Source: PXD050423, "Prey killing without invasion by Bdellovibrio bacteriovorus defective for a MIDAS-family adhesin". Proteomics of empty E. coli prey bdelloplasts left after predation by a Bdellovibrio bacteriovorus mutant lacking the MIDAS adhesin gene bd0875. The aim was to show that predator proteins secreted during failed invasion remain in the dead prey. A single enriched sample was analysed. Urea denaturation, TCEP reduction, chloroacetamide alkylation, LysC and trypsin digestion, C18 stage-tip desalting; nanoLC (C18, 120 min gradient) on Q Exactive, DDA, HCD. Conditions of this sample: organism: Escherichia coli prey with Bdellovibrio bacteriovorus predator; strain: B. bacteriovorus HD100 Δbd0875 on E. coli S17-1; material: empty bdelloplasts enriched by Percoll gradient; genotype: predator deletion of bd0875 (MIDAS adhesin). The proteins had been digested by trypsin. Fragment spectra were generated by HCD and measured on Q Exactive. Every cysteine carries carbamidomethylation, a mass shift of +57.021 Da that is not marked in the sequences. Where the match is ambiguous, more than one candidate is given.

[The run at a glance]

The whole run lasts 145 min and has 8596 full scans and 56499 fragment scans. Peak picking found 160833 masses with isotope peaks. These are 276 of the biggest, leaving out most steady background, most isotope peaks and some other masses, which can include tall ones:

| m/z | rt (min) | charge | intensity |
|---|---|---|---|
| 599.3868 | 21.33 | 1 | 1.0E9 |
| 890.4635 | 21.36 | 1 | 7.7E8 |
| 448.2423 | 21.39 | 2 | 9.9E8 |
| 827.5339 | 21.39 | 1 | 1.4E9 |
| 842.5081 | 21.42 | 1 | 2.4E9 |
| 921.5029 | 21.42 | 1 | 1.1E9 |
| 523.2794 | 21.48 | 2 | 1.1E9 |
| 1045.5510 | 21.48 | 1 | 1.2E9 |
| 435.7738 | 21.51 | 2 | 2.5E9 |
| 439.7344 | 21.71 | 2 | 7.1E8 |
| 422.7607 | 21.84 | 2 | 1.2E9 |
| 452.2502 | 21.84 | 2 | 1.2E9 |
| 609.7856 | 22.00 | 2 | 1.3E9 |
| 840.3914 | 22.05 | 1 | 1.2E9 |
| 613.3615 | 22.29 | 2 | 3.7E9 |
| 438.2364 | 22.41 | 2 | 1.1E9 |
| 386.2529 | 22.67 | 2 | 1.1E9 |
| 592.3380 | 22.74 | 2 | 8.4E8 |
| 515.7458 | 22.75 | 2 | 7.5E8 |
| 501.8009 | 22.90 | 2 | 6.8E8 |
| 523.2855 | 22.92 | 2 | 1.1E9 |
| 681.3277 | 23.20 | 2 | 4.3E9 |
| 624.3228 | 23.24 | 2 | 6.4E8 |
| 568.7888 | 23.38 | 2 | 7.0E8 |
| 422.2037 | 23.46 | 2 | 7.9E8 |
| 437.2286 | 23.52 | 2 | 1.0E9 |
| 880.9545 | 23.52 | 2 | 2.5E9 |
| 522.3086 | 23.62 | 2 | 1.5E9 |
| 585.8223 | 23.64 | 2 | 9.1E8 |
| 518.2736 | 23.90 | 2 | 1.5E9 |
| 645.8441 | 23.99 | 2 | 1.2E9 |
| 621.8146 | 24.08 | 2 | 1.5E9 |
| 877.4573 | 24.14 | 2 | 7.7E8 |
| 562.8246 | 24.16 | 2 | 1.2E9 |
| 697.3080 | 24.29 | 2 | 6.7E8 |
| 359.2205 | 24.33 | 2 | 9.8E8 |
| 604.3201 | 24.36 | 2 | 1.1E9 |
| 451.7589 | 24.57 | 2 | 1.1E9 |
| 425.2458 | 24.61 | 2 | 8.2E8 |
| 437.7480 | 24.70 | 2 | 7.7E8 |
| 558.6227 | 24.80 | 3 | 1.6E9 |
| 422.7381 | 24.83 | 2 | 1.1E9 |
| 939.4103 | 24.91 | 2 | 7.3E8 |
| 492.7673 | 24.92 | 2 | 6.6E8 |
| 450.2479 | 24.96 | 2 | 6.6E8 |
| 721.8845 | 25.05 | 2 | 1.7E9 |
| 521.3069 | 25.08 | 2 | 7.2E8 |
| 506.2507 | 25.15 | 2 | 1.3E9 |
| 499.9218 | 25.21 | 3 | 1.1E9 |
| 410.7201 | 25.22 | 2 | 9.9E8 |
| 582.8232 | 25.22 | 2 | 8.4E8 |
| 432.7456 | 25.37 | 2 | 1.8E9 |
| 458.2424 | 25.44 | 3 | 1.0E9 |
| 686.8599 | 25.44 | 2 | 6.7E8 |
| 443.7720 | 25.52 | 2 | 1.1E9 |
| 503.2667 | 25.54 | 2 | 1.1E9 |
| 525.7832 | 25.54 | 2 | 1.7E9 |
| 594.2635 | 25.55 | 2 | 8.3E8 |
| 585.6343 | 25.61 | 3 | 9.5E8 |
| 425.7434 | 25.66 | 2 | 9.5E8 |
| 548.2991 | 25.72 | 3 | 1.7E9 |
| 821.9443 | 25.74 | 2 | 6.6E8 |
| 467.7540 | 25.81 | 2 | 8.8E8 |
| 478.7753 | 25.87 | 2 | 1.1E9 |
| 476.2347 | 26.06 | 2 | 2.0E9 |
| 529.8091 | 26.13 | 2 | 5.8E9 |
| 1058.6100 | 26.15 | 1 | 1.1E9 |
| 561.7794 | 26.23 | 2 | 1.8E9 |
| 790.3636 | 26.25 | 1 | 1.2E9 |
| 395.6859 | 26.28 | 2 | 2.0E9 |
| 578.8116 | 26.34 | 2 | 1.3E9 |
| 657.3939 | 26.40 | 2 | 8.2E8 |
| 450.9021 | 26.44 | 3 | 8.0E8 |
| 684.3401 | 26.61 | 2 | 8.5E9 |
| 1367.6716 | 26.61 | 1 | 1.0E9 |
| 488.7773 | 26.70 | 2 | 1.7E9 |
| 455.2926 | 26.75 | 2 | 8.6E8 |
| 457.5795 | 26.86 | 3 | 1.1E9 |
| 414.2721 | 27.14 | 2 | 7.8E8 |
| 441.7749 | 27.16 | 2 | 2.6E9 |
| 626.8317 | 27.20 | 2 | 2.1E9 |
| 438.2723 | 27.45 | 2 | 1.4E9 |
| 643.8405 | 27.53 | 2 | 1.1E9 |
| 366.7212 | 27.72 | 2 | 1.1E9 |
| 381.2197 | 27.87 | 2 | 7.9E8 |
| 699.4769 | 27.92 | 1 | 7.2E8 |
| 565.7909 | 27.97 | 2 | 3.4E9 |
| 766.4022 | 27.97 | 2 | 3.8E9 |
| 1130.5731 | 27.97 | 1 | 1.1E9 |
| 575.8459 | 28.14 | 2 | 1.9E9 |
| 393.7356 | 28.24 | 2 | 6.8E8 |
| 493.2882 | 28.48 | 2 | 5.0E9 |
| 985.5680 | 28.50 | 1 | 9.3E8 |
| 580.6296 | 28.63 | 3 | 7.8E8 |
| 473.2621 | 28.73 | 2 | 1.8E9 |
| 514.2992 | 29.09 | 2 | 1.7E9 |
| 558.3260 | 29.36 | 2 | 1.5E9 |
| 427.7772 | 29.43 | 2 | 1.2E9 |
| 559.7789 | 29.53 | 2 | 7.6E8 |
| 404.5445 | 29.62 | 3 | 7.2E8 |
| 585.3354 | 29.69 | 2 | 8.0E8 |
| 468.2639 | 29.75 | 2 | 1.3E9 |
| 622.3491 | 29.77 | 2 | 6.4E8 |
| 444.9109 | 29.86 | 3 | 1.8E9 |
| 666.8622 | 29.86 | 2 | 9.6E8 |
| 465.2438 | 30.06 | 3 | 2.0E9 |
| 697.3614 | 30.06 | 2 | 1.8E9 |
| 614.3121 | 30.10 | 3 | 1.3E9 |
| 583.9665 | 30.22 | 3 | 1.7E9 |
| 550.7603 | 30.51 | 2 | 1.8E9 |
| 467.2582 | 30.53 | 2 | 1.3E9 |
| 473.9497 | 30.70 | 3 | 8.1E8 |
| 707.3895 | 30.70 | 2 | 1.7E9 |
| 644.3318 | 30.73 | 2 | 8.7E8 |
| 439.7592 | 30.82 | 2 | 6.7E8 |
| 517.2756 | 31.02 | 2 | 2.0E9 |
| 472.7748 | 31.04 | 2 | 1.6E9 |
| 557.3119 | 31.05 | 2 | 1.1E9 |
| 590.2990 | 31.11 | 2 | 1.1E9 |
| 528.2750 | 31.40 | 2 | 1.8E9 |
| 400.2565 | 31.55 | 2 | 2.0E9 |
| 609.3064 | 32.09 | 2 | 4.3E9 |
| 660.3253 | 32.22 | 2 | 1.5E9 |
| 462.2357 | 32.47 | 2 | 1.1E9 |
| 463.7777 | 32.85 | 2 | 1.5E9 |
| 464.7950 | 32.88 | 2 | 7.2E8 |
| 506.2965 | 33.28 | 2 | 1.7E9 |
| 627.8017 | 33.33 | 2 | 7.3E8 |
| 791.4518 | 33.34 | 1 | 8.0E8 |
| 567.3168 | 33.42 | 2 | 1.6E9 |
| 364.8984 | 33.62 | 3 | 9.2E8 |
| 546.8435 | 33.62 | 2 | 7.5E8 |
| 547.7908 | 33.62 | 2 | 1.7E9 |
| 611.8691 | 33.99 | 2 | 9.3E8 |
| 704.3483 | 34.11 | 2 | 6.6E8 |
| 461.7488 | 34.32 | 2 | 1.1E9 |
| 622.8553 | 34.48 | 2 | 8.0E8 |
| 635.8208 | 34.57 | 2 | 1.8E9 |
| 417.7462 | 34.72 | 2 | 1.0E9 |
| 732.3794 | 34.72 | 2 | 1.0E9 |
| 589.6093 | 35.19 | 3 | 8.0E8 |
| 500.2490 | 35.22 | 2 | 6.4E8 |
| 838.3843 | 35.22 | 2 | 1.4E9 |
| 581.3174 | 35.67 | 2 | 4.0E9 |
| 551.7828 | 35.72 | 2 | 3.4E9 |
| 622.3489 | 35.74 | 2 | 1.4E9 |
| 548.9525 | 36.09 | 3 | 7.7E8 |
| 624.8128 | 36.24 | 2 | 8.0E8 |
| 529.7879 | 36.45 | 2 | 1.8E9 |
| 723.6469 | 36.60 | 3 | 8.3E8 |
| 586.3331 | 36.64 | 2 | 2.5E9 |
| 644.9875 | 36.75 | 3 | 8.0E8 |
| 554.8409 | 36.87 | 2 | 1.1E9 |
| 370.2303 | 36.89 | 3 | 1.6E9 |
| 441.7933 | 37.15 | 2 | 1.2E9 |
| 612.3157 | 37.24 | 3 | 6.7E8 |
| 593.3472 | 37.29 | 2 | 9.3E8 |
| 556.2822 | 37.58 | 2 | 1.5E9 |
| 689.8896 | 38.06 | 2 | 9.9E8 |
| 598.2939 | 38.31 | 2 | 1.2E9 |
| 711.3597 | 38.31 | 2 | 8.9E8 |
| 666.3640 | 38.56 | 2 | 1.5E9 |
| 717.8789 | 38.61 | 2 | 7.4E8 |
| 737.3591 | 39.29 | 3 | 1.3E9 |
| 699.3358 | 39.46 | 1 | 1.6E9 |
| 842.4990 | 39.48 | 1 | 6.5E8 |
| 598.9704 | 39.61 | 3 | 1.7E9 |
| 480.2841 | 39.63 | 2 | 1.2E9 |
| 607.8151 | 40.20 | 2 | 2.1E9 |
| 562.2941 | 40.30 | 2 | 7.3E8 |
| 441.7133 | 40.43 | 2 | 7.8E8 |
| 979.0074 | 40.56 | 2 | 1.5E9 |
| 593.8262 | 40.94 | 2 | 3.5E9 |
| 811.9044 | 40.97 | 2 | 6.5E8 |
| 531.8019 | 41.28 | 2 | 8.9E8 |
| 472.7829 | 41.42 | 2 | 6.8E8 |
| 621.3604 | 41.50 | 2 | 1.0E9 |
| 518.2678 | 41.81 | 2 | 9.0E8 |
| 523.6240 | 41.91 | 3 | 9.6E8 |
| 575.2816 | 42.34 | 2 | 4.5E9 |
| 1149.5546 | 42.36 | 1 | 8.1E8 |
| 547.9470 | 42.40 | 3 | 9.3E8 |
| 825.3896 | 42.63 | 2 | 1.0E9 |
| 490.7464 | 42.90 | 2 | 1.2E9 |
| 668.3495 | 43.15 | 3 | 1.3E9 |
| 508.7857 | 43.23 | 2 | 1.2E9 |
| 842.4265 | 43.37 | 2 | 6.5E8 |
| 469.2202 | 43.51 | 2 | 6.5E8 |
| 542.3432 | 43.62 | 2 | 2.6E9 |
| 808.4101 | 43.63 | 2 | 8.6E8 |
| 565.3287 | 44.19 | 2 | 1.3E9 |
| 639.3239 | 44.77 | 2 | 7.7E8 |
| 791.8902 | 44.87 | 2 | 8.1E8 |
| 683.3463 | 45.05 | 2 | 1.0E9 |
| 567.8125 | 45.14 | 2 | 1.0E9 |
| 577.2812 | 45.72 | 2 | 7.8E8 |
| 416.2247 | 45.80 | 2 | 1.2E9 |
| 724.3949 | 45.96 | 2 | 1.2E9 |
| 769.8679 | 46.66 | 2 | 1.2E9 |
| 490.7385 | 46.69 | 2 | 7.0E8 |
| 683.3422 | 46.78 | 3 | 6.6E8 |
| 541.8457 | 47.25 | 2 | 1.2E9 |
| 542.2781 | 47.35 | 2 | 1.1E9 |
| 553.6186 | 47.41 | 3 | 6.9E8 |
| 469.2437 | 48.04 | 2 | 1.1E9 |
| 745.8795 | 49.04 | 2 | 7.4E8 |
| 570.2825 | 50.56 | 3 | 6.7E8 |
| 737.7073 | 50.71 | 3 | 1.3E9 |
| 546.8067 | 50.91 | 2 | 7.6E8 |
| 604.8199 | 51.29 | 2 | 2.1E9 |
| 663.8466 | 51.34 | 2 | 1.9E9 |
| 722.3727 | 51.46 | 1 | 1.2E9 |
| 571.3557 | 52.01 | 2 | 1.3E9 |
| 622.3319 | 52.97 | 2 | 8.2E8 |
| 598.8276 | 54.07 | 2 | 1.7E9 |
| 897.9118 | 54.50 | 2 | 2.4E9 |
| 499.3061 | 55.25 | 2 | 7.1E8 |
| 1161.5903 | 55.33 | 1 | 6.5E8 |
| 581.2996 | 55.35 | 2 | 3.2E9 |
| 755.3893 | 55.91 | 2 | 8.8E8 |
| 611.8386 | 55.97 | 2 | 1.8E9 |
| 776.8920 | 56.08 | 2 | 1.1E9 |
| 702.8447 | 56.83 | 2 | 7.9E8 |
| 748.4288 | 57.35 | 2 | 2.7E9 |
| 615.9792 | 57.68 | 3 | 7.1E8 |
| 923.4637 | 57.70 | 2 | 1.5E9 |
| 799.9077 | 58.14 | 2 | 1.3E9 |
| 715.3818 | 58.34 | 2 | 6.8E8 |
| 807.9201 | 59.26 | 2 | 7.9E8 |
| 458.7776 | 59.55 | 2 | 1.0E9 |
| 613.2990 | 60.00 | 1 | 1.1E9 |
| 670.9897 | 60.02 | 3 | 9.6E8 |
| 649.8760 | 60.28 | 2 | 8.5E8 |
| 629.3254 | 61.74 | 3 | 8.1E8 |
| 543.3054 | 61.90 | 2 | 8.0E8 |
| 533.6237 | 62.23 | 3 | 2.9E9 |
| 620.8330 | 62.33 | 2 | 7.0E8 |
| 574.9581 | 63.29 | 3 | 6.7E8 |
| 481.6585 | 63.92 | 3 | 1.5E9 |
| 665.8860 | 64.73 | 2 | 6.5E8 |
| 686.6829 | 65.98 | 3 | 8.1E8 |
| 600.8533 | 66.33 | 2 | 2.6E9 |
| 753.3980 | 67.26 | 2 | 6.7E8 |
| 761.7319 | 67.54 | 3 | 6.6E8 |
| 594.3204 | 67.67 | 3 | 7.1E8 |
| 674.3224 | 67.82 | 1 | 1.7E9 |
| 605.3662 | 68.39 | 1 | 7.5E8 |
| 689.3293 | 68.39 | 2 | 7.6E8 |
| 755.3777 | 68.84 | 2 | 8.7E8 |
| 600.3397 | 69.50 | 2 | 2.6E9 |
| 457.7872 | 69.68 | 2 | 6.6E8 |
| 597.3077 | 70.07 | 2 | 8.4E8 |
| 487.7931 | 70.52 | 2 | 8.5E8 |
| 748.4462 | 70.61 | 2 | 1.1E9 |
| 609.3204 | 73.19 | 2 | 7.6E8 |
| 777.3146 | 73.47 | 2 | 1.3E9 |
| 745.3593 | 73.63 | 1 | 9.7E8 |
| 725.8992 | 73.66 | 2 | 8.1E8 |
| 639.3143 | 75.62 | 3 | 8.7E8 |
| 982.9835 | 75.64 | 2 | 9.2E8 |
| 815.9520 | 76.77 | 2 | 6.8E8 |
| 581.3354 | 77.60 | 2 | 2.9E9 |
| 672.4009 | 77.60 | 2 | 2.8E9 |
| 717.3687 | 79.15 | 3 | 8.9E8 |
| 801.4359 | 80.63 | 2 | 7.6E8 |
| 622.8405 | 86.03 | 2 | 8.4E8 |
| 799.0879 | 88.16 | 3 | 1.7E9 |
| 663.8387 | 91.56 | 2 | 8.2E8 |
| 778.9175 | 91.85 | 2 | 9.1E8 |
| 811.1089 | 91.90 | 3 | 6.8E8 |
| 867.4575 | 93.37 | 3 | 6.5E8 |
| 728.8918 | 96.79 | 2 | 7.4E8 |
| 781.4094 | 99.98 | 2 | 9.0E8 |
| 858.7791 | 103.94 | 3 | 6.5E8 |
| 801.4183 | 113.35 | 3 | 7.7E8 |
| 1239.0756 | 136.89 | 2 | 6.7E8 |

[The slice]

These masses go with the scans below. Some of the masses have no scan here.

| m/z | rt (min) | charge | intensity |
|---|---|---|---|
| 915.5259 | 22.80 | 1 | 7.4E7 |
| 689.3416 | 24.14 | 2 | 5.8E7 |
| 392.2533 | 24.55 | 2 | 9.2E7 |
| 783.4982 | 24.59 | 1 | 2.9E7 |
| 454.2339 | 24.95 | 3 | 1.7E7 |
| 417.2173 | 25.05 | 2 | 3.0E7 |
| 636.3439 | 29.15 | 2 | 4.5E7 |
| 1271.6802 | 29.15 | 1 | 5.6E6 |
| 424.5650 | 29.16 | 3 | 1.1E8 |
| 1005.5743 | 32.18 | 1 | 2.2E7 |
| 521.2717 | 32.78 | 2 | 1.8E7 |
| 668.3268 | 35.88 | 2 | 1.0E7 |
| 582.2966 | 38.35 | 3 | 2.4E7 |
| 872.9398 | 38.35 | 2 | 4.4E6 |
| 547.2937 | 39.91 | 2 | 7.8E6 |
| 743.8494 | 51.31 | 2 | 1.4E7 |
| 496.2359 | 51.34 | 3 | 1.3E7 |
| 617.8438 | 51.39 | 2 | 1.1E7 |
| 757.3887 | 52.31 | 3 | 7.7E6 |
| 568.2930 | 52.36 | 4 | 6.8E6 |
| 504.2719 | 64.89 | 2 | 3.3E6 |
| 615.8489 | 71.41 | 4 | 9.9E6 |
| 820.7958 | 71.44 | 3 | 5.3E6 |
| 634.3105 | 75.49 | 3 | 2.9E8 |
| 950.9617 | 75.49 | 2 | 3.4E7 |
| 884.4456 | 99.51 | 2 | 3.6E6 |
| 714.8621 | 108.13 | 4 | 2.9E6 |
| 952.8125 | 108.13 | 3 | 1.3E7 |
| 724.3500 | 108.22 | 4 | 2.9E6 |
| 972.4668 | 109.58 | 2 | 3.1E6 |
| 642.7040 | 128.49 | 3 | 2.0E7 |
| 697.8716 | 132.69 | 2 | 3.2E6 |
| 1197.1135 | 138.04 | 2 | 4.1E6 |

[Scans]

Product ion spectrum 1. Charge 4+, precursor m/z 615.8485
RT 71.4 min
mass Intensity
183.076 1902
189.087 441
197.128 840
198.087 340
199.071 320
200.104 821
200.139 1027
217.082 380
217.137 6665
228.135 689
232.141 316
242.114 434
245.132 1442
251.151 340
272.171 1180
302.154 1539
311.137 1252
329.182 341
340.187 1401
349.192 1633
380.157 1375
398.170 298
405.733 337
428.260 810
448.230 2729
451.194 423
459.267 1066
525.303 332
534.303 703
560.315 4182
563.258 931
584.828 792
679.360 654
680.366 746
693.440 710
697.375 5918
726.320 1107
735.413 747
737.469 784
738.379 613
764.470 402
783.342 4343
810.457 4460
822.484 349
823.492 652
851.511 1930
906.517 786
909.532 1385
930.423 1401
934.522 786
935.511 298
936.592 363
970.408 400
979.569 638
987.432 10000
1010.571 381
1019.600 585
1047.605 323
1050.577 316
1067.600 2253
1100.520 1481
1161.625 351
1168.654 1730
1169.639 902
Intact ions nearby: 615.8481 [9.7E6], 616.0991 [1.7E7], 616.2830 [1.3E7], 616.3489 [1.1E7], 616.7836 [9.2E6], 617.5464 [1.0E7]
Likeliest peptide: EAQSALRPVINLTGTVLHTNLGR
Estimated confidence: 90%
Assigned peaks: 232.141 = y2, 459.267 = y4, 560.315 = y5, 697.375 = y6, 349.192 = y6++, 810.457 = y7, 405.733 = y7++, 909.532 = y8, 1010.571 = y9, 1067.600 = y10, 534.303 = y10++, 1168.654 = y11, 584.828 = y11++, 679.360 = y6-H2O, 340.187 = y6-H2O++, 1050.577 = y10-NH3, 525.303 = y10-H2O++, 183.076 = b2-H2O, 311.137 = b3-H2O, 398.170 = b4-H2O, 934.522 = b9-H2O, 1047.605 = b10-H2O, 329.182 = NLT internal, 428.260 = SALR internal

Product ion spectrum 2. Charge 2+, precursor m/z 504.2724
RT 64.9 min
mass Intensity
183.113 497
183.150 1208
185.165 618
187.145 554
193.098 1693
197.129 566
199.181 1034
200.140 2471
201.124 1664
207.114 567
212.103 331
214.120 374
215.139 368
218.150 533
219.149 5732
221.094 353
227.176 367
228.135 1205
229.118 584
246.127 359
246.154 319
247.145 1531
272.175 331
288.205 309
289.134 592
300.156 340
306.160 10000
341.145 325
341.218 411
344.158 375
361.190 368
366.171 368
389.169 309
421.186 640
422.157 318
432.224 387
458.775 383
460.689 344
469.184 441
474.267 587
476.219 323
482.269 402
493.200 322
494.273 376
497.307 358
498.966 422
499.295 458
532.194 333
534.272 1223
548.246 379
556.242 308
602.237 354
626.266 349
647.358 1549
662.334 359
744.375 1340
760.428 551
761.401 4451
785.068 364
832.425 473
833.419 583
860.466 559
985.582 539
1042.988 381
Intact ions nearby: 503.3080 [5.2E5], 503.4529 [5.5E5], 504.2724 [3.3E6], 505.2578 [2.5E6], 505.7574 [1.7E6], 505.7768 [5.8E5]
Likeliest peptide: FVNLLDMR
Estimated confidence: 99%
Assigned peaks: 306.160 = y2, 421.186 = y3, 534.272 = y4, 647.358 = y5, 761.401 = y6, 860.466 = y7, 247.145 = b2, 361.190 = b3, 474.267 = b4, 833.419 = b7, 289.134 = y2-NH3, 744.375 = y6-NH3, 344.158 = b3-NH3, 219.149 = a2, 199.181 = LL-CO internal, 200.140 = NL-CO internal, 201.124 = LD-CO internal, 214.120 = VN internal, 227.176 = LL internal, 228.135 = NL internal, 229.118 = LD internal, 341.218 = NLL internal

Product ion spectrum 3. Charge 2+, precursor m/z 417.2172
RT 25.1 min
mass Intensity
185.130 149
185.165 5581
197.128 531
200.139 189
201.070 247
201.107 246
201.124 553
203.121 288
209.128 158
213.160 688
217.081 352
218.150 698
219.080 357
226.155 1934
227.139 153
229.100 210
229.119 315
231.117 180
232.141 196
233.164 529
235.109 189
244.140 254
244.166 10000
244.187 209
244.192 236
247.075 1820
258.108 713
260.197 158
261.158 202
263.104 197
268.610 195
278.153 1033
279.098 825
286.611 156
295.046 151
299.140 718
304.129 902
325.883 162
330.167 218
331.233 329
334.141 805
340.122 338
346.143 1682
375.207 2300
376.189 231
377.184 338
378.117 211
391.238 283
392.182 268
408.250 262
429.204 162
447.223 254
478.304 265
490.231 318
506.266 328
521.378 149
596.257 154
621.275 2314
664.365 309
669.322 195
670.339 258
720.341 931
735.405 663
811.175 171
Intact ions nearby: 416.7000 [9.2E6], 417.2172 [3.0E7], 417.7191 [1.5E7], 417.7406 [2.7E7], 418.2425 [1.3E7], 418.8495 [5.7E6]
Likeliest peptide: LVMDMPK
Estimated confidence: 98%
Assigned peaks: 244.166 = y2, 375.207 = y3, 490.231 = y4, 621.275 = y5, 720.341 = y6, 213.160 = b2, 226.155 = y2-H2O, 227.139 = y2-NH3, 185.165 = a2, 201.107 = MP-CO internal, 203.121 = VM-CO internal, 219.080 = MD-CO internal, 229.100 = MP internal, 231.117 = VM internal, 247.075 = MD internal, 346.143 = VMD internal, 378.117 = MDM internal

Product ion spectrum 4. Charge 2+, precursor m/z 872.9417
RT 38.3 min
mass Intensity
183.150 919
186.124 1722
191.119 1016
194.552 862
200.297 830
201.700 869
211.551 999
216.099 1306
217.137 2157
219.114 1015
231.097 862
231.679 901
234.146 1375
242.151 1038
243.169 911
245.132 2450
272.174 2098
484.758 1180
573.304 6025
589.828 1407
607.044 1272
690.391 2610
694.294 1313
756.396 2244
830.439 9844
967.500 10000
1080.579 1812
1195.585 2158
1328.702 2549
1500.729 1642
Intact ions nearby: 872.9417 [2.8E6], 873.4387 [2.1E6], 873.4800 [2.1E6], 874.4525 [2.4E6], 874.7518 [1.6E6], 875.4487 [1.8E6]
Likeliest peptide: LMFASDIHGSLPATER
Estimated confidence: 90%
Assigned peaks: 573.304 = y5, 830.439 = y8, 967.500 = y9, 1080.579 = y10, 1195.585 = y11, 1500.729 = y14, 245.132 = b2, 756.396 = y7-NH3, 217.137 = a2, 191.119 = FA-CO internal, 219.114 = FA internal, 231.097 = TE internal

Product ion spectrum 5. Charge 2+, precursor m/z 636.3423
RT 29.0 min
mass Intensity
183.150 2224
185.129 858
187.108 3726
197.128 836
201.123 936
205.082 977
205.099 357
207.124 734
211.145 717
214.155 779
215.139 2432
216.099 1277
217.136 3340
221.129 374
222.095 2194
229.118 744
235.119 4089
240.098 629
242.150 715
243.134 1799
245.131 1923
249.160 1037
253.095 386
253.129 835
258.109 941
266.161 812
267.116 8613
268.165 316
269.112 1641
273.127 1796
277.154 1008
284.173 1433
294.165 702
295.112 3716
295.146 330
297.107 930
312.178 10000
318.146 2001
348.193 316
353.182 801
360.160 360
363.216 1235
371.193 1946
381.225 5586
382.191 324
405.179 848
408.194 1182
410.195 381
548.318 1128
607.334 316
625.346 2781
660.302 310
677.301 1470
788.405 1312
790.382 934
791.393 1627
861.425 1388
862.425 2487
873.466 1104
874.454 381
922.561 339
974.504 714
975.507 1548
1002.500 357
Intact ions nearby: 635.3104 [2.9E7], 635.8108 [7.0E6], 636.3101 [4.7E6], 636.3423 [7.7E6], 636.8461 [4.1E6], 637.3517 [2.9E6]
Likeliest peptide: IEQLYPFPHK
Estimated confidence: 99%
Assigned peaks: 284.173 = y2, 381.225 = y3, 625.346 = y5, 788.405 = y6, 243.134 = b2, 371.193 = b3, 266.161 = y2-H2O, 363.216 = y3-H2O, 353.182 = b3-H2O, 215.139 = a2

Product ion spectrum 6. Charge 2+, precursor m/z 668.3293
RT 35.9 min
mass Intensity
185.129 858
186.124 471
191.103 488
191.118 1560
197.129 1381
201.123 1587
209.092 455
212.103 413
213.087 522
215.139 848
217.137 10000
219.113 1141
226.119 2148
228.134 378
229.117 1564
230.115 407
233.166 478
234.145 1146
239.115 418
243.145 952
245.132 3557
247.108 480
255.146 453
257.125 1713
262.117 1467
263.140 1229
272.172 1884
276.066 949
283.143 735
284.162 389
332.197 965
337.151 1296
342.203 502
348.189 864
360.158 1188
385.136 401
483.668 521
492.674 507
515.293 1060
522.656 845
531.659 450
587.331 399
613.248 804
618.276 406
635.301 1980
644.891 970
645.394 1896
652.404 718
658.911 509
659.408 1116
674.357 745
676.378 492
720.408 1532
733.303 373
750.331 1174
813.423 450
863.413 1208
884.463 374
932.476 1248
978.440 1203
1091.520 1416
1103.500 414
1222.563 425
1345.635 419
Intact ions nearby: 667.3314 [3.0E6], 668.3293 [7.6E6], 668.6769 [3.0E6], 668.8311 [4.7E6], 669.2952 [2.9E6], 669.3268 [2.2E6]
Likeliest peptide: IMIDLDGTENKS
Estimated confidence: 99%
Assigned peaks: 234.145 = y2, 348.189 = y3, 635.301 = y6, 750.331 = y7, 863.413 = y8, 978.440 = y9, 1091.520 = y10, 1222.563 = y11, 245.132 = b2, 618.276 = y6-NH3, 733.303 = y7-NH3, 217.137 = a2, 342.203 = IDL internal, 360.158 = MID internal

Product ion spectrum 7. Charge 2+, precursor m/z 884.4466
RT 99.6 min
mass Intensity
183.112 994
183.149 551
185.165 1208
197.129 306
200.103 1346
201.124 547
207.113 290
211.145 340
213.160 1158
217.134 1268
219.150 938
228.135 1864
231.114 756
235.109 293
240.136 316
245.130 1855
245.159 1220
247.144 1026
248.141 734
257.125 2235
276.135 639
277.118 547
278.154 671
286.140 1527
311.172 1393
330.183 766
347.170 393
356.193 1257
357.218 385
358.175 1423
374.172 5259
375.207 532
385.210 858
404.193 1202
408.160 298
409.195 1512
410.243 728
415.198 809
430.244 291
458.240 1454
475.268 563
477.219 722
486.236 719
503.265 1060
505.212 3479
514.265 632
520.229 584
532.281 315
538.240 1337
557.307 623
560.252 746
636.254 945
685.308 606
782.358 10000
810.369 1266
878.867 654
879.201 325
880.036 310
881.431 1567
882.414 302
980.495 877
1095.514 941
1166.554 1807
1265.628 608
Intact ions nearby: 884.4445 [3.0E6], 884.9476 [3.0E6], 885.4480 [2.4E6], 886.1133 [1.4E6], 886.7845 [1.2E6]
Likeliest peptide: VGAQFVADVVPFEMMK
Estimated confidence: 99%
Assigned peaks: 278.154 = y2, 409.195 = y3, 538.240 = y4, 685.308 = y5, 782.358 = y6, 881.431 = y7, 980.495 = y8, 1095.514 = y9, 1166.554 = y10, 1265.628 = y11, 228.135 = b3, 356.193 = b4, 503.265 = b5, 520.229 = y4-H2O, 486.236 = b5-NH3, 475.268 = a5, 257.125 = GAQ internal, 286.140 = VAD internal, 347.170 = AQF internal, 374.172 = PFE internal, 385.210 = VADV internal, 404.193 = GAQF internal, 408.160 = FEM internal, 505.212 = PFEM internal, 636.254 = PFEMM internal

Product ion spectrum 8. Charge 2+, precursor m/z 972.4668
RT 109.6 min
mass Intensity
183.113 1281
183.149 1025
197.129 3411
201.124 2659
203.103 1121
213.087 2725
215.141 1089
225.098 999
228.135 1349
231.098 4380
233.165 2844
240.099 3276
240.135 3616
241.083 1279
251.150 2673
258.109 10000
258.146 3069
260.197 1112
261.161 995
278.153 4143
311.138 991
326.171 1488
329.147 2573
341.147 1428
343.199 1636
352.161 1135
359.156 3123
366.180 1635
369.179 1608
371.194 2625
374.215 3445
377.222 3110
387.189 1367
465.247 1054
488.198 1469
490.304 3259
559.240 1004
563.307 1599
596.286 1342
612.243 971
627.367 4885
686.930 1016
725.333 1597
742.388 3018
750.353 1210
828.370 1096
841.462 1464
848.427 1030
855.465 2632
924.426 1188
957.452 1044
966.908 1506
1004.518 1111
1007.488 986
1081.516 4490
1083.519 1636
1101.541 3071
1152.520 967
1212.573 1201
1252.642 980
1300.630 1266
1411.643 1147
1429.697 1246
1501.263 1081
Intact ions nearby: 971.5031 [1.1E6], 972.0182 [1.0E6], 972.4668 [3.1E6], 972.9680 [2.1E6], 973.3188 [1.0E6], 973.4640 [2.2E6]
Likeliest peptide: [Carbamyl]-ITEQEAQEMVDHLVMK
Estimated confidence: 85%
Assigned peaks: 278.153 = y2, 377.222 = y3, 490.304 = y4, 627.367 = y5, 742.388 = y6, 841.462 = y7, 1101.541 = y9, 1300.630 = y11, 1429.697 = y12, 258.146 = b2, 387.189 = b3, 1083.519 = y9-H2O, 1212.573 = y10-NH3, 240.135 = b2-H2O, 369.179 = b3-H2O, 311.138 = QEA-H2O internal, 329.147 = QEA internal, 341.147 = TEQ-H2O internal, 352.161 = VDH internal, 359.156 = TEQ internal, 366.180 = DHL internal, 465.247 = VDHL internal, 488.198 = TEQE internal

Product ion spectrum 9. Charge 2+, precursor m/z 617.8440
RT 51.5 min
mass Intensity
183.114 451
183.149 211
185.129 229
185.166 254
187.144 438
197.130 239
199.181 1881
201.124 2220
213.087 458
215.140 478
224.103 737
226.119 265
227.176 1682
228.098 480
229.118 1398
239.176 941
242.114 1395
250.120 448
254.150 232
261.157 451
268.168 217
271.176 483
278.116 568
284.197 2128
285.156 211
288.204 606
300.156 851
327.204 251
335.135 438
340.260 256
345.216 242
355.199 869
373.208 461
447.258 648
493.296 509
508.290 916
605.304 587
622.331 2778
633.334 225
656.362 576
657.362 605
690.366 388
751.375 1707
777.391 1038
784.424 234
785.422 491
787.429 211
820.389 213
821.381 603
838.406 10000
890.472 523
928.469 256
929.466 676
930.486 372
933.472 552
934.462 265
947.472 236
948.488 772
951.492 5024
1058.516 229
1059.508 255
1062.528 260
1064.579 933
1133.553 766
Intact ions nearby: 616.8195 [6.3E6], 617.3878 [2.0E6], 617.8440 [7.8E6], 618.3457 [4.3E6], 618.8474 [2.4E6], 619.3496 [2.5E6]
Likeliest peptide: GLLLSENGYLR
Estimated confidence: 99%
Assigned peaks: 288.204 = y2, 508.290 = y4, 622.331 = y5, 751.375 = y6, 838.406 = y7, 951.492 = y8, 1064.579 = y9, 284.197 = b3, 784.424 = b8, 271.176 = y2-NH3, 605.304 = y5-NH3, 820.389 = y7-H2O, 821.381 = y7-NH3, 933.472 = y8-H2O, 934.462 = y8-NH3, 929.466 = b9-H2O, 183.114 = LS-H2O internal, 199.181 = LL-CO internal, 201.124 = LS internal, 227.176 = LL internal, 335.135 = NGY internal, 340.260 = LLL internal

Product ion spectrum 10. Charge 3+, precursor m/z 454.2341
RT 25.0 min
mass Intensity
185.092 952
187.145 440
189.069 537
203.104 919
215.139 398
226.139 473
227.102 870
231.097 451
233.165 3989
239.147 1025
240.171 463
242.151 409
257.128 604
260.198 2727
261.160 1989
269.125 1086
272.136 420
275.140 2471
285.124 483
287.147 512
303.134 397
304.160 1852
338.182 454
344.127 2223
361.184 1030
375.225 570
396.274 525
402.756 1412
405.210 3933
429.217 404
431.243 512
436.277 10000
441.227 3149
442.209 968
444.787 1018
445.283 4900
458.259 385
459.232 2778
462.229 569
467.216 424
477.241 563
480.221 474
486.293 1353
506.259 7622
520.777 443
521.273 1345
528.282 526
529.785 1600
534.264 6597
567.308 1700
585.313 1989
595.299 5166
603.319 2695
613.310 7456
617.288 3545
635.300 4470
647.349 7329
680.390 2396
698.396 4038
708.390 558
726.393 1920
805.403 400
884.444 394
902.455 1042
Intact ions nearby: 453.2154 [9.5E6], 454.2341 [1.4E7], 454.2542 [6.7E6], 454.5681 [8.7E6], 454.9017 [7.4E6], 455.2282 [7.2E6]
Likeliest peptide: [Delta:H(2)C(2)]-EFRPGIETTER
Estimated confidence: 85%
Assigned peaks: 304.160 = y2, 405.210 = y3, 506.259 = y4, 635.300 = y5, 805.403 = y7, 902.455 = y8, 529.785 = y9++, 603.319 = y10++, 303.134 = b2, 459.232 = b3, 613.310 = b5, 726.393 = b6, 617.288 = y5-H2O, 884.444 = y8-H2O, 520.777 = y9-H2O++, 521.273 = y9-NH3++, 285.124 = b2-H2O, 441.227 = b3-H2O, 442.209 = b3-NH3, 595.299 = b5-H2O, 708.390 = b6-H2O, 275.140 = a2, 431.243 = a3, 585.313 = a5, 698.396 = a6, 185.092 = TT-H2O internal, 203.104 = TT internal, 231.097 = ET internal

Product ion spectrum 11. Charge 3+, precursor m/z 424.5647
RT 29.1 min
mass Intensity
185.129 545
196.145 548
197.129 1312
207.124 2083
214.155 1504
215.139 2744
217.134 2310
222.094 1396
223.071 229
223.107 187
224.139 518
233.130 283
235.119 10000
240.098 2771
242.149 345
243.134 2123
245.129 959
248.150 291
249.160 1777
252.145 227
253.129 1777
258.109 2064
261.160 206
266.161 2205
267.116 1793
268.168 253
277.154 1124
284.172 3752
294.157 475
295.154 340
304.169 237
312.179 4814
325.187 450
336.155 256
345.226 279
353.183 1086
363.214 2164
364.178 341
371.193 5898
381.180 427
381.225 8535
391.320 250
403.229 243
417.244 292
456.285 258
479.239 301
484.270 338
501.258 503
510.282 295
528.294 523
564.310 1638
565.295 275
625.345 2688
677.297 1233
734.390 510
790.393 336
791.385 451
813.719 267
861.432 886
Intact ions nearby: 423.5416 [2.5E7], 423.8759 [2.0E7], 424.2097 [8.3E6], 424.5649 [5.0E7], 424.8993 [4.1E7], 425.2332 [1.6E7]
The same neutral mass as scan 5, in a different charge state and at about the same time. The peaks in common include scan 5's b2, b3, y2, y3 and y5.
Likeliest peptide: IEQLYPFPHK
Estimated confidence: 99%
Assigned peaks: 284.172 = y2, 381.225 = y3, 528.294 = y4, 625.345 = y5, 243.134 = b2, 371.193 = b3, 266.161 = y2-H2O, 363.214 = y3-H2O, 510.282 = y4-H2O, 353.183 = b3-H2O, 215.139 = a2, 479.239 = PFPH internal

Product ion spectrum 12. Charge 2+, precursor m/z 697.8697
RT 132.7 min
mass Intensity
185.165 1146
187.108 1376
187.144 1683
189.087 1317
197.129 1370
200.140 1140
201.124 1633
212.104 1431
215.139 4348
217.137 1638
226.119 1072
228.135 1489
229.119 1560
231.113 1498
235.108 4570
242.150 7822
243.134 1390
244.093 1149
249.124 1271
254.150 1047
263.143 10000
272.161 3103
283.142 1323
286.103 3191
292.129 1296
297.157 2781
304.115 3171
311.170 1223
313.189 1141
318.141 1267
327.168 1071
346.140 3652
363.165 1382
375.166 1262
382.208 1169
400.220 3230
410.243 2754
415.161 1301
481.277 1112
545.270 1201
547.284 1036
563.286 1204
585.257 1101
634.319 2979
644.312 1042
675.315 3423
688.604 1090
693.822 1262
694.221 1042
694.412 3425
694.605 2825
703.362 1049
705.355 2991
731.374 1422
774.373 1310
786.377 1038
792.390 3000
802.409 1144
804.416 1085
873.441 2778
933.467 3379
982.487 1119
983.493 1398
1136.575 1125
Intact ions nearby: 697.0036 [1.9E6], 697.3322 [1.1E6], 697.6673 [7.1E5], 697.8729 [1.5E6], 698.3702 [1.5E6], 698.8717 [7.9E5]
Likeliest peptide: SALQYAASVAGLMI
Estimated confidence: 99%
Assigned peaks: 263.143 = y2, 272.161 = b3, 400.220 = b4, 563.286 = b5, 634.319 = b6, 705.355 = b7, 792.390 = b8, 254.150 = b3-H2O, 382.208 = b4-H2O, 545.270 = b5-H2O, 774.373 = b8-H2O, 873.441 = b9-H2O, 228.135 = VAG internal, 242.150 = AGL internal, 313.189 = ALQ internal, 363.165 = QYA internal

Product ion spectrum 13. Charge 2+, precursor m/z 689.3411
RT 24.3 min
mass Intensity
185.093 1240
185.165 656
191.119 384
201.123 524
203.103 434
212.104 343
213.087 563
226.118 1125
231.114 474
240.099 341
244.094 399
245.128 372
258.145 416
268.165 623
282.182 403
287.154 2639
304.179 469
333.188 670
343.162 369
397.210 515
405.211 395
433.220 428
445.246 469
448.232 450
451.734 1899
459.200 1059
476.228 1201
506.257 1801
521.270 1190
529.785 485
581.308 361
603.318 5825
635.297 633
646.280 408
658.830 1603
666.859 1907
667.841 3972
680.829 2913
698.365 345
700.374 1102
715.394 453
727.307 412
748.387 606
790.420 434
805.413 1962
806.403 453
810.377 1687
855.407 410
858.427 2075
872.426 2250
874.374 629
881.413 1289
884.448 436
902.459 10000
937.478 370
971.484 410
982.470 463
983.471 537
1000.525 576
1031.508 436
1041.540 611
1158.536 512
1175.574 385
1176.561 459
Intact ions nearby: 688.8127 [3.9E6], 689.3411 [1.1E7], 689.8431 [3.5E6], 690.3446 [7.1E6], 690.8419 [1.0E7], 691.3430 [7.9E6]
Against scan 10, this peptide measures about 16.99 Da heavier. The peaks in common include that scan's y3, y4, y5, y7, y8, y9++ and y10++. Moved by the same mass: scan 10's b3 to 476.228.
Likeliest peptide: [Carbamyl]-EFRPGIETTER
Estimated confidence: 90%
Assigned peaks: 405.211 = y3, 506.257 = y4, 635.297 = y5, 748.387 = y6, 805.413 = y7, 902.459 = y8, 451.734 = y8++, 529.785 = y9++, 603.318 = y10++, 476.228 = b3, 872.426 = b7, 884.448 = y8-H2O, 1041.540 = y9-NH3, 521.270 = y9-NH3++, 459.200 = b3-NH3, 855.407 = b7-NH3, 448.232 = a3, 680.829 = precursor-NH3++, 185.093 = TT-H2O internal, 203.103 = TT internal, 268.165 = PGI internal, 304.179 = FR internal, 397.210 = PGIE internal

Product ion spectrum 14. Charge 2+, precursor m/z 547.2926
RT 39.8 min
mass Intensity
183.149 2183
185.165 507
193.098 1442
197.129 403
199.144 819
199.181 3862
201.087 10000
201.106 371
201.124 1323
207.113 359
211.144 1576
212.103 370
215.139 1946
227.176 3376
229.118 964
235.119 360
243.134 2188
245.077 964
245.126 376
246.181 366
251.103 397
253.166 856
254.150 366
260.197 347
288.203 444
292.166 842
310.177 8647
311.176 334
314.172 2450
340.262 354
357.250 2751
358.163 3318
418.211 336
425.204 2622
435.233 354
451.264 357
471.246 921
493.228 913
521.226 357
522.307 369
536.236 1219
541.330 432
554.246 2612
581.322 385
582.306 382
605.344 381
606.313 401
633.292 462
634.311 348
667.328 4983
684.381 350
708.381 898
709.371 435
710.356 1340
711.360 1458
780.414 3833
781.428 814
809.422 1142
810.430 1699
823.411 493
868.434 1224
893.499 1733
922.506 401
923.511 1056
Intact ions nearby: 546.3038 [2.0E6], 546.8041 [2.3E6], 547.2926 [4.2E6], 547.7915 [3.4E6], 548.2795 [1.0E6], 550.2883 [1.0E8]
Likeliest peptide: AELLLEDYK
Estimated confidence: 99%
Assigned peaks: 310.177 = y2, 425.204 = y3, 554.246 = y4, 667.328 = y5, 780.414 = y6, 893.499 = y7, 201.087 = b2, 314.172 = b3, 292.166 = y2-H2O, 536.236 = y4-H2O, 199.181 = LL-CO internal, 215.139 = EL-CO internal, 227.176 = LL internal, 243.134 = EL internal, 245.077 = ED internal, 340.262 = LLL internal, 358.163 = LED internal, 471.246 = LLED internal, 521.226 = LEDY internal

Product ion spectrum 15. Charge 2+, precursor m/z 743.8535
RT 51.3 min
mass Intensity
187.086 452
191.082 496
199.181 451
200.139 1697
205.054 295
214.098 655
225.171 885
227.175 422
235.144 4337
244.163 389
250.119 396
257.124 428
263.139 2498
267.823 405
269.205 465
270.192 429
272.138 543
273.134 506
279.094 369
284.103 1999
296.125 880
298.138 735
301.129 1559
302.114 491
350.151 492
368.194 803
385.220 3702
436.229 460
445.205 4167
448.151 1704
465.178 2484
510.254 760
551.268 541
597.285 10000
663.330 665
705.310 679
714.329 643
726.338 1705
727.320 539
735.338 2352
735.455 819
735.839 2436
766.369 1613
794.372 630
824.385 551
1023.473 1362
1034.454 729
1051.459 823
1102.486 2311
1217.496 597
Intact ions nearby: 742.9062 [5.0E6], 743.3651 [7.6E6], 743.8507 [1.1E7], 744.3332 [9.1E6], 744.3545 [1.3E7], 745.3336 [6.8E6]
Likeliest peptide: RLDFMMQEFNR
Estimated confidence: 99%
Assigned peaks: 436.229 = y3, 824.385 = y6, 1102.486 = y8, 1217.496 = y9, 270.192 = b2, 385.220 = b3, 663.330 = b5, 794.372 = b6, 1051.459 = b8, 272.138 = y2-NH3, 368.194 = b3-NH3, 1034.454 = b8-NH3, 1023.473 = a8, 735.338 = precursor-NH3++, 735.839 = precursor-NH3++ 13C

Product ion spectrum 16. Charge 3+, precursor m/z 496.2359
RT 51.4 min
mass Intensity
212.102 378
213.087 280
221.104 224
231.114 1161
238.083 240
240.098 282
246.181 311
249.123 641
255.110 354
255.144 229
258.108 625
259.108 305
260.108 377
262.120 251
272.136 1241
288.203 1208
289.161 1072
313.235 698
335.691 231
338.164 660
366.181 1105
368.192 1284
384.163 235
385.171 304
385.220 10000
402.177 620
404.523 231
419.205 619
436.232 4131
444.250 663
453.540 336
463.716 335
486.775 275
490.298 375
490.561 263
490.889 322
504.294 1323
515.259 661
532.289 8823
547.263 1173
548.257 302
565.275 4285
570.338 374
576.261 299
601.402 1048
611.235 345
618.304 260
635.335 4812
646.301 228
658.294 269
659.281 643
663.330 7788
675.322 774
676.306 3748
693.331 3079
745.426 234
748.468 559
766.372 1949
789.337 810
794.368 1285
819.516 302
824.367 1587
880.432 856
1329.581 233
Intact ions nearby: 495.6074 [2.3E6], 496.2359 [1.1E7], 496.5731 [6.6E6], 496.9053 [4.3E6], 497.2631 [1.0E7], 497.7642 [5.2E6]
Same neutral mass as scan 15, in a different charge state and at about the same time. Shared peaks include that scan's b3, b5, b6, y3 and y6.
Likeliest peptide: RLDFMMQEFNR
Estimated confidence: 99%
Assigned peaks: 289.161 = y2, 436.232 = y3, 565.275 = y4, 693.331 = y5, 824.367 = y6, 385.220 = b3, 532.289 = b4, 663.330 = b5, 794.368 = b6, 272.136 = y2-NH3, 419.205 = y3-NH3, 547.263 = y4-H2O, 675.322 = y5-H2O, 676.306 = y5-NH3, 338.164 = y5-H2O++, 368.192 = b3-NH3, 515.259 = b4-NH3, 646.301 = b5-NH3, 504.294 = a4, 635.335 = a5, 766.372 = a6, 490.561 = precursor-NH3+++, 240.098 = QE-H2O internal, 258.108 = QE internal, 260.108 = MQ internal, 262.120 = FN internal

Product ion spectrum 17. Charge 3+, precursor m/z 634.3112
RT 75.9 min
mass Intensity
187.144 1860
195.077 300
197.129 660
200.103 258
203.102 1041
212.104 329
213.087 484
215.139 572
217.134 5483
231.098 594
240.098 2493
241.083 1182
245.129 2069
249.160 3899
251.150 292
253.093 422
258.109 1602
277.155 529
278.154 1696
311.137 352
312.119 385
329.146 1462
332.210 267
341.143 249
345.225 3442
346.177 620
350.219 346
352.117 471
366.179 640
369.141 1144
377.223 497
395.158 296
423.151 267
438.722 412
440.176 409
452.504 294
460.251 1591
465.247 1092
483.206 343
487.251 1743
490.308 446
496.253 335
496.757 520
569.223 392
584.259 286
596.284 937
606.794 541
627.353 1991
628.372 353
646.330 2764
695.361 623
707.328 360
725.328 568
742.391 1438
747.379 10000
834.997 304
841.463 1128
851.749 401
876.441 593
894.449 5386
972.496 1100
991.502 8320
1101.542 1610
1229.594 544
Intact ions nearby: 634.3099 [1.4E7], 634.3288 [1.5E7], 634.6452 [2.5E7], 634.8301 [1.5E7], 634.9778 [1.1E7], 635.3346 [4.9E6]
Relative to scan 8, the neutral mass is about 43.01 Da lighter. Shared peaks include that scan's y2, y3, y4, y5, y6, y7 and y9. Moved by the same mass: that scan's b2 to 215.139.
Likeliest peptide: ITEQEAQEMVDHLVMK
Estimated confidence: 99%
Assigned peaks: 278.154 = y2, 377.223 = y3, 490.308 = y4, 627.353 = y5, 742.391 = y6, 841.463 = y7, 972.496 = y8, 1101.542 = y9, 1229.594 = y10, 215.139 = b2, 606.794 = y10-NH3++, 197.129 = b2-H2O, 584.259 = b5-NH3, 187.144 = a2

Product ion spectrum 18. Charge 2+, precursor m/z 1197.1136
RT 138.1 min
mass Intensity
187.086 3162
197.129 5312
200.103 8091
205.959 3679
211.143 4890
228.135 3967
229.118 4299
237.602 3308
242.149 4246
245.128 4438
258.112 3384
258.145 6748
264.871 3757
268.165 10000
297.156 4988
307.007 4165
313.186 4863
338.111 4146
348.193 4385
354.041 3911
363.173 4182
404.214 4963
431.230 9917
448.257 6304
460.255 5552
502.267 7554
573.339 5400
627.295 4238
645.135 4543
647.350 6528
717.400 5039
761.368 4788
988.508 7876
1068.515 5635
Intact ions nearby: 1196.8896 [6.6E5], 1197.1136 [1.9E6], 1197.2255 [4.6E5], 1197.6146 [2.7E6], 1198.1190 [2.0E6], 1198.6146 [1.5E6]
Likeliest peptide: GAAYLAGLAVGFWQNLDELQEK
Estimated confidence: 60%
Assigned peaks: 404.214 = y3, 761.368 = y6, 988.508 = y8, 200.103 = b3, 363.173 = b4, 717.400 = b8, 258.145 = y2-H2O, 228.135 = AVG internal, 242.149 = LAG internal, 313.186 = AGLA internal, 348.193 = AYL internal

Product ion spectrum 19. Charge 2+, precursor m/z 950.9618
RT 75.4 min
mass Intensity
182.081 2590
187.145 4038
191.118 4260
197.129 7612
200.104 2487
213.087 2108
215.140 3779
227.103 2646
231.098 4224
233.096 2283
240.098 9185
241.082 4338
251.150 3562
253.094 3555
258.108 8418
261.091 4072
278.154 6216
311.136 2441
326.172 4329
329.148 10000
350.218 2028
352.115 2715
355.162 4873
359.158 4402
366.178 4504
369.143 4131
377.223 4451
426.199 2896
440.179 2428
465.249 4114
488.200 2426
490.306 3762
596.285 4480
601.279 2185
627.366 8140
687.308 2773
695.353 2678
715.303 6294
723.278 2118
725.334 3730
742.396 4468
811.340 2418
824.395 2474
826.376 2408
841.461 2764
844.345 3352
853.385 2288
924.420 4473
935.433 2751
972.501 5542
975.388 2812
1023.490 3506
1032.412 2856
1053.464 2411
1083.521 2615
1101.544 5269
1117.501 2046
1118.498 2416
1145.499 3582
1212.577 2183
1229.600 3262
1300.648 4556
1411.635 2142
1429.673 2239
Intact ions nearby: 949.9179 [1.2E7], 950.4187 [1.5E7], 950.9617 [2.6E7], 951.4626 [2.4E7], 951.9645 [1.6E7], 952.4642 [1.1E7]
Same neutral mass as scan 17, at another charge and at about the same time. Shared peaks include scan 17's y3, y4, y5, y6, y7, y8, y9 and y10.
Likeliest peptide: ITEQEAQEMVDHLVMK
Estimated confidence: 99%
Assigned peaks: 278.154 = y2, 377.223 = y3, 490.306 = y4, 627.366 = y5, 742.396 = y6, 841.461 = y7, 972.501 = y8, 1101.544 = y9, 1229.600 = y10, 1300.648 = y11, 1429.673 = y12, 215.140 = b2, 601.279 = b5, 1411.635 = b12, 1083.521 = y9-H2O, 1212.577 = y10-NH3, 197.129 = b2-H2O, 326.172 = b3-H2O, 187.145 = a2, 311.136 = QEA-H2O internal, 329.148 = QEA internal, 350.218 = HLV internal, 359.158 = TEQ internal, 366.178 = DHL internal, 465.249 = VDHL internal, 488.200 = TEQE internal

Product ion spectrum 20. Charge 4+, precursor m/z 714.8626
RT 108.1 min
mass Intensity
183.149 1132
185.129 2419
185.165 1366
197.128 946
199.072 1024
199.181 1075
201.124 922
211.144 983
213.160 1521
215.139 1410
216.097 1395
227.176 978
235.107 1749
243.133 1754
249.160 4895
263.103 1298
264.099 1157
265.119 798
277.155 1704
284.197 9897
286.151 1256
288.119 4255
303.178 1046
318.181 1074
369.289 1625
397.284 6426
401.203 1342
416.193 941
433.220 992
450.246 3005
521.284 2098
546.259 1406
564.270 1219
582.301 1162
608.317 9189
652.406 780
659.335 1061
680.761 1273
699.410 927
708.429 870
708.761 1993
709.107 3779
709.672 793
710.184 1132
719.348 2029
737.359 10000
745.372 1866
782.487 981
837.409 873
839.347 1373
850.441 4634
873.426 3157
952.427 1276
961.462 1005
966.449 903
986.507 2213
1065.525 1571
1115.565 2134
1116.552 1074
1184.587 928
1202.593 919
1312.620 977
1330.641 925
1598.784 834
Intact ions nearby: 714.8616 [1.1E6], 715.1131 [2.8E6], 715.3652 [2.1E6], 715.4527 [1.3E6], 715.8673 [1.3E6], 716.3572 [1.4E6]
Likeliest peptide: LYTGEIPLFSHYQIESQIESAFQR
Estimated confidence: 90%
Assigned peaks: 303.178 = y2, 450.246 = y3, 521.284 = y4, 608.317 = y5, 737.359 = y6, 850.441 = y7, 1065.525 = y9, 1598.784 = y13, 277.155 = b2, 564.270 = b5, 286.151 = y2-NH3, 433.220 = y3-NH3, 719.348 = y6-H2O, 1202.593 = y20-H2O++, 546.259 = b5-H2O, 659.335 = b6-H2O, 1116.552 = b19-NH3++, 249.160 = a2, 288.119 = TGE internal, 401.203 = TGEI internal, 582.301 = PLFSH internal, 745.372 = PLFSHY internal

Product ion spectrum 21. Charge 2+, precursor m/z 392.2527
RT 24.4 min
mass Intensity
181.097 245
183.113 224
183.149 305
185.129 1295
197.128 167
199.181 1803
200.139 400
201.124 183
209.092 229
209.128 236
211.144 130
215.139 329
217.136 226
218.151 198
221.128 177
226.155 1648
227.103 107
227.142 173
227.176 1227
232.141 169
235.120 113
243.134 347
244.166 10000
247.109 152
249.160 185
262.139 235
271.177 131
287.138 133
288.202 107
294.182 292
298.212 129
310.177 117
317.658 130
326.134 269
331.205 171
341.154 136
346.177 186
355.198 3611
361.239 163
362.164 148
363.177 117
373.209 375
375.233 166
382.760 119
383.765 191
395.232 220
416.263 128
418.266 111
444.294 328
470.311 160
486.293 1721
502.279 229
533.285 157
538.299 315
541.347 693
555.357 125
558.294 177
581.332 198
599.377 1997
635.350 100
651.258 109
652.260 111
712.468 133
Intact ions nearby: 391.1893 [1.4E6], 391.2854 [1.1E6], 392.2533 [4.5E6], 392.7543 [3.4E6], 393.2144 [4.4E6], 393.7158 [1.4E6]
Likeliest peptide: ALILEPK
Estimated confidence: 95%
Assigned peaks: 244.166 = y2, 373.209 = y3, 486.293 = y4, 599.377 = y5, 712.468 = y6, 185.129 = b2, 298.212 = b3, 226.155 = y2-H2O, 227.142 = y2-NH3, 355.198 = y3-H2O, 199.181 = LI-CO internal, 209.092 = EP-H2O internal, 215.139 = LE-CO internal, 227.103 = EP internal, 227.176 = LI internal, 243.134 = LE internal

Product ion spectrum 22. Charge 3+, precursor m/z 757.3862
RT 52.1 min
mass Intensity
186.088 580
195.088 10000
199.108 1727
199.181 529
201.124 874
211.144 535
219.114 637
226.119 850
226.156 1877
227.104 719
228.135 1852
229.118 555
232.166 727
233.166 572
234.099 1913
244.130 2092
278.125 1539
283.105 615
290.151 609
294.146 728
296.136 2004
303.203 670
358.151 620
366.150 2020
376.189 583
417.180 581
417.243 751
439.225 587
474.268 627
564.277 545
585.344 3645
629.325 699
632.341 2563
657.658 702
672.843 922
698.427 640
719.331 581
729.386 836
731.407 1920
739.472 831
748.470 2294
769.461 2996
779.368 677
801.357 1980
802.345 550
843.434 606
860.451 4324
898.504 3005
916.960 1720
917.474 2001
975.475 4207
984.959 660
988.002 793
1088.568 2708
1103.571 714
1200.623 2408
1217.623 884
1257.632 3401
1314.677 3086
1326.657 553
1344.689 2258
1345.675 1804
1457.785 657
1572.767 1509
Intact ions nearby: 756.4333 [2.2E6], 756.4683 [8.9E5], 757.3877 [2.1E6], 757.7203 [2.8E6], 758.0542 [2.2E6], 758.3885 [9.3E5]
Likeliest peptide: GHTAAFIDLSGPKDEVSAALDR
Estimated confidence: 99%
Assigned peaks: 290.151 = y2, 474.268 = y4, 632.341 = y6, 731.407 = y7, 860.451 = y8, 975.475 = y9, 1103.571 = y10, 1200.623 = y11, 1257.632 = y12, 629.325 = y12++, 1344.689 = y13, 672.843 = y13++, 1457.785 = y14, 729.386 = y14++, 1572.767 = y15, 843.434 = y16++, 916.960 = y17++, 988.002 = y19++, 195.088 = b2, 296.136 = b3, 1326.657 = y13-H2O, 278.125 = b3-H2O, 201.124 = LS internal, 219.114 = AF internal, 226.156 = PK internal, 229.118 = ID internal, 244.130 = KD internal, 376.189 = FID internal

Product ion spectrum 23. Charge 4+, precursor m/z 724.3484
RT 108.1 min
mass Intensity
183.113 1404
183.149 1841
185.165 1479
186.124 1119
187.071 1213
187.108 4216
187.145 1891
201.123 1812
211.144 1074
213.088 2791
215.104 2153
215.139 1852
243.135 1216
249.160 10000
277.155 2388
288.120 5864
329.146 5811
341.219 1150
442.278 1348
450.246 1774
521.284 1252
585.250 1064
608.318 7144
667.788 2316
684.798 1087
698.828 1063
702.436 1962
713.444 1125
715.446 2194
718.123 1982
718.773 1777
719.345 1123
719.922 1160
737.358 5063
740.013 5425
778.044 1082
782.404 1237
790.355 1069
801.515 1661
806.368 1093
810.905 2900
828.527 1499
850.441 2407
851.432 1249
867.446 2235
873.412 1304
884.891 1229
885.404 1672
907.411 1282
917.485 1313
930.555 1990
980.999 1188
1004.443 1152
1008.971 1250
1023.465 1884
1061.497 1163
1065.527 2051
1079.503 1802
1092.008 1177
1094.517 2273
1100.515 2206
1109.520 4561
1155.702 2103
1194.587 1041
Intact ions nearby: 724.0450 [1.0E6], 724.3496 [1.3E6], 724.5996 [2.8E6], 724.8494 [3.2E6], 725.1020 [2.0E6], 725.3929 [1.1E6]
Likeliest peptide: unknown

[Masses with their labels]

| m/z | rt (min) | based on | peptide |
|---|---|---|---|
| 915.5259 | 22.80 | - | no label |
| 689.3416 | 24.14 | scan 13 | [Carbamyl]-EFRPGIETTER |
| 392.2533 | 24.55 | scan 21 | ALILEPK |
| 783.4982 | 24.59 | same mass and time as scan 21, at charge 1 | ALILEPK |
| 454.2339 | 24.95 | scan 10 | [Delta:H(2)C(2)]-EFRPGIETTER |
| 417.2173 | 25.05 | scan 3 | LVMDMPK |
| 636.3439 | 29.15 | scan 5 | IEQLYPFPHK |
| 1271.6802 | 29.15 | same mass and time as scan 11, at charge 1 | IEQLYPFPHK |
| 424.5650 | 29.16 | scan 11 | IEQLYPFPHK |
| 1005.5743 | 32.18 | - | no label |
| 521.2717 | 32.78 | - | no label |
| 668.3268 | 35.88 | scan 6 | IMIDLDGTENKS |
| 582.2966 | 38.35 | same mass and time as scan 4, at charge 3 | LMFASDIHGSLPATER |
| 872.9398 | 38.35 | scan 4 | LMFASDIHGSLPATER |
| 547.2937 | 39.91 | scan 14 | AELLLEDYK |
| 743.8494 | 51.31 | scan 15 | RLDFMMQEFNR |
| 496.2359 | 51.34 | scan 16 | RLDFMMQEFNR |
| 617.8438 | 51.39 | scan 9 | GLLLSENGYLR |
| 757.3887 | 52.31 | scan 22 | GHTAAFIDLSGPKDEVSAALDR |
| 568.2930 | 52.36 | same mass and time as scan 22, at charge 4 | GHTAAFIDLSGPKDEVSAALDR |
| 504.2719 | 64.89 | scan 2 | FVNLLDMR |
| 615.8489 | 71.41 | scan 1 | EAQSALRPVINLTGTVLHTNLGR |
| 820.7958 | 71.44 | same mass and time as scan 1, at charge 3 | EAQSALRPVINLTGTVLHTNLGR |
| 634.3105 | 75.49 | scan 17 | ITEQEAQEMVDHLVMK |
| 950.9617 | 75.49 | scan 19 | ITEQEAQEMVDHLVMK |
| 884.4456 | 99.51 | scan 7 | VGAQFVADVVPFEMMK |
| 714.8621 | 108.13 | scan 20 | LYTGEIPLFSHYQIESQIESAFQR |
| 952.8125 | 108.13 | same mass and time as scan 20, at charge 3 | LYTGEIPLFSHYQIESQIESAFQR |
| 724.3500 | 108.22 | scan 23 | no label |
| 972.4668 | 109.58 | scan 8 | [Carbamyl]-ITEQEAQEMVDHLVMK |
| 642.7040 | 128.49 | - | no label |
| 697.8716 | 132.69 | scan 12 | SALQYAASVAGLMI |
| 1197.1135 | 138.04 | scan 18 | GAAYLAGLAVGFWQNLDELQEK (uncertain) |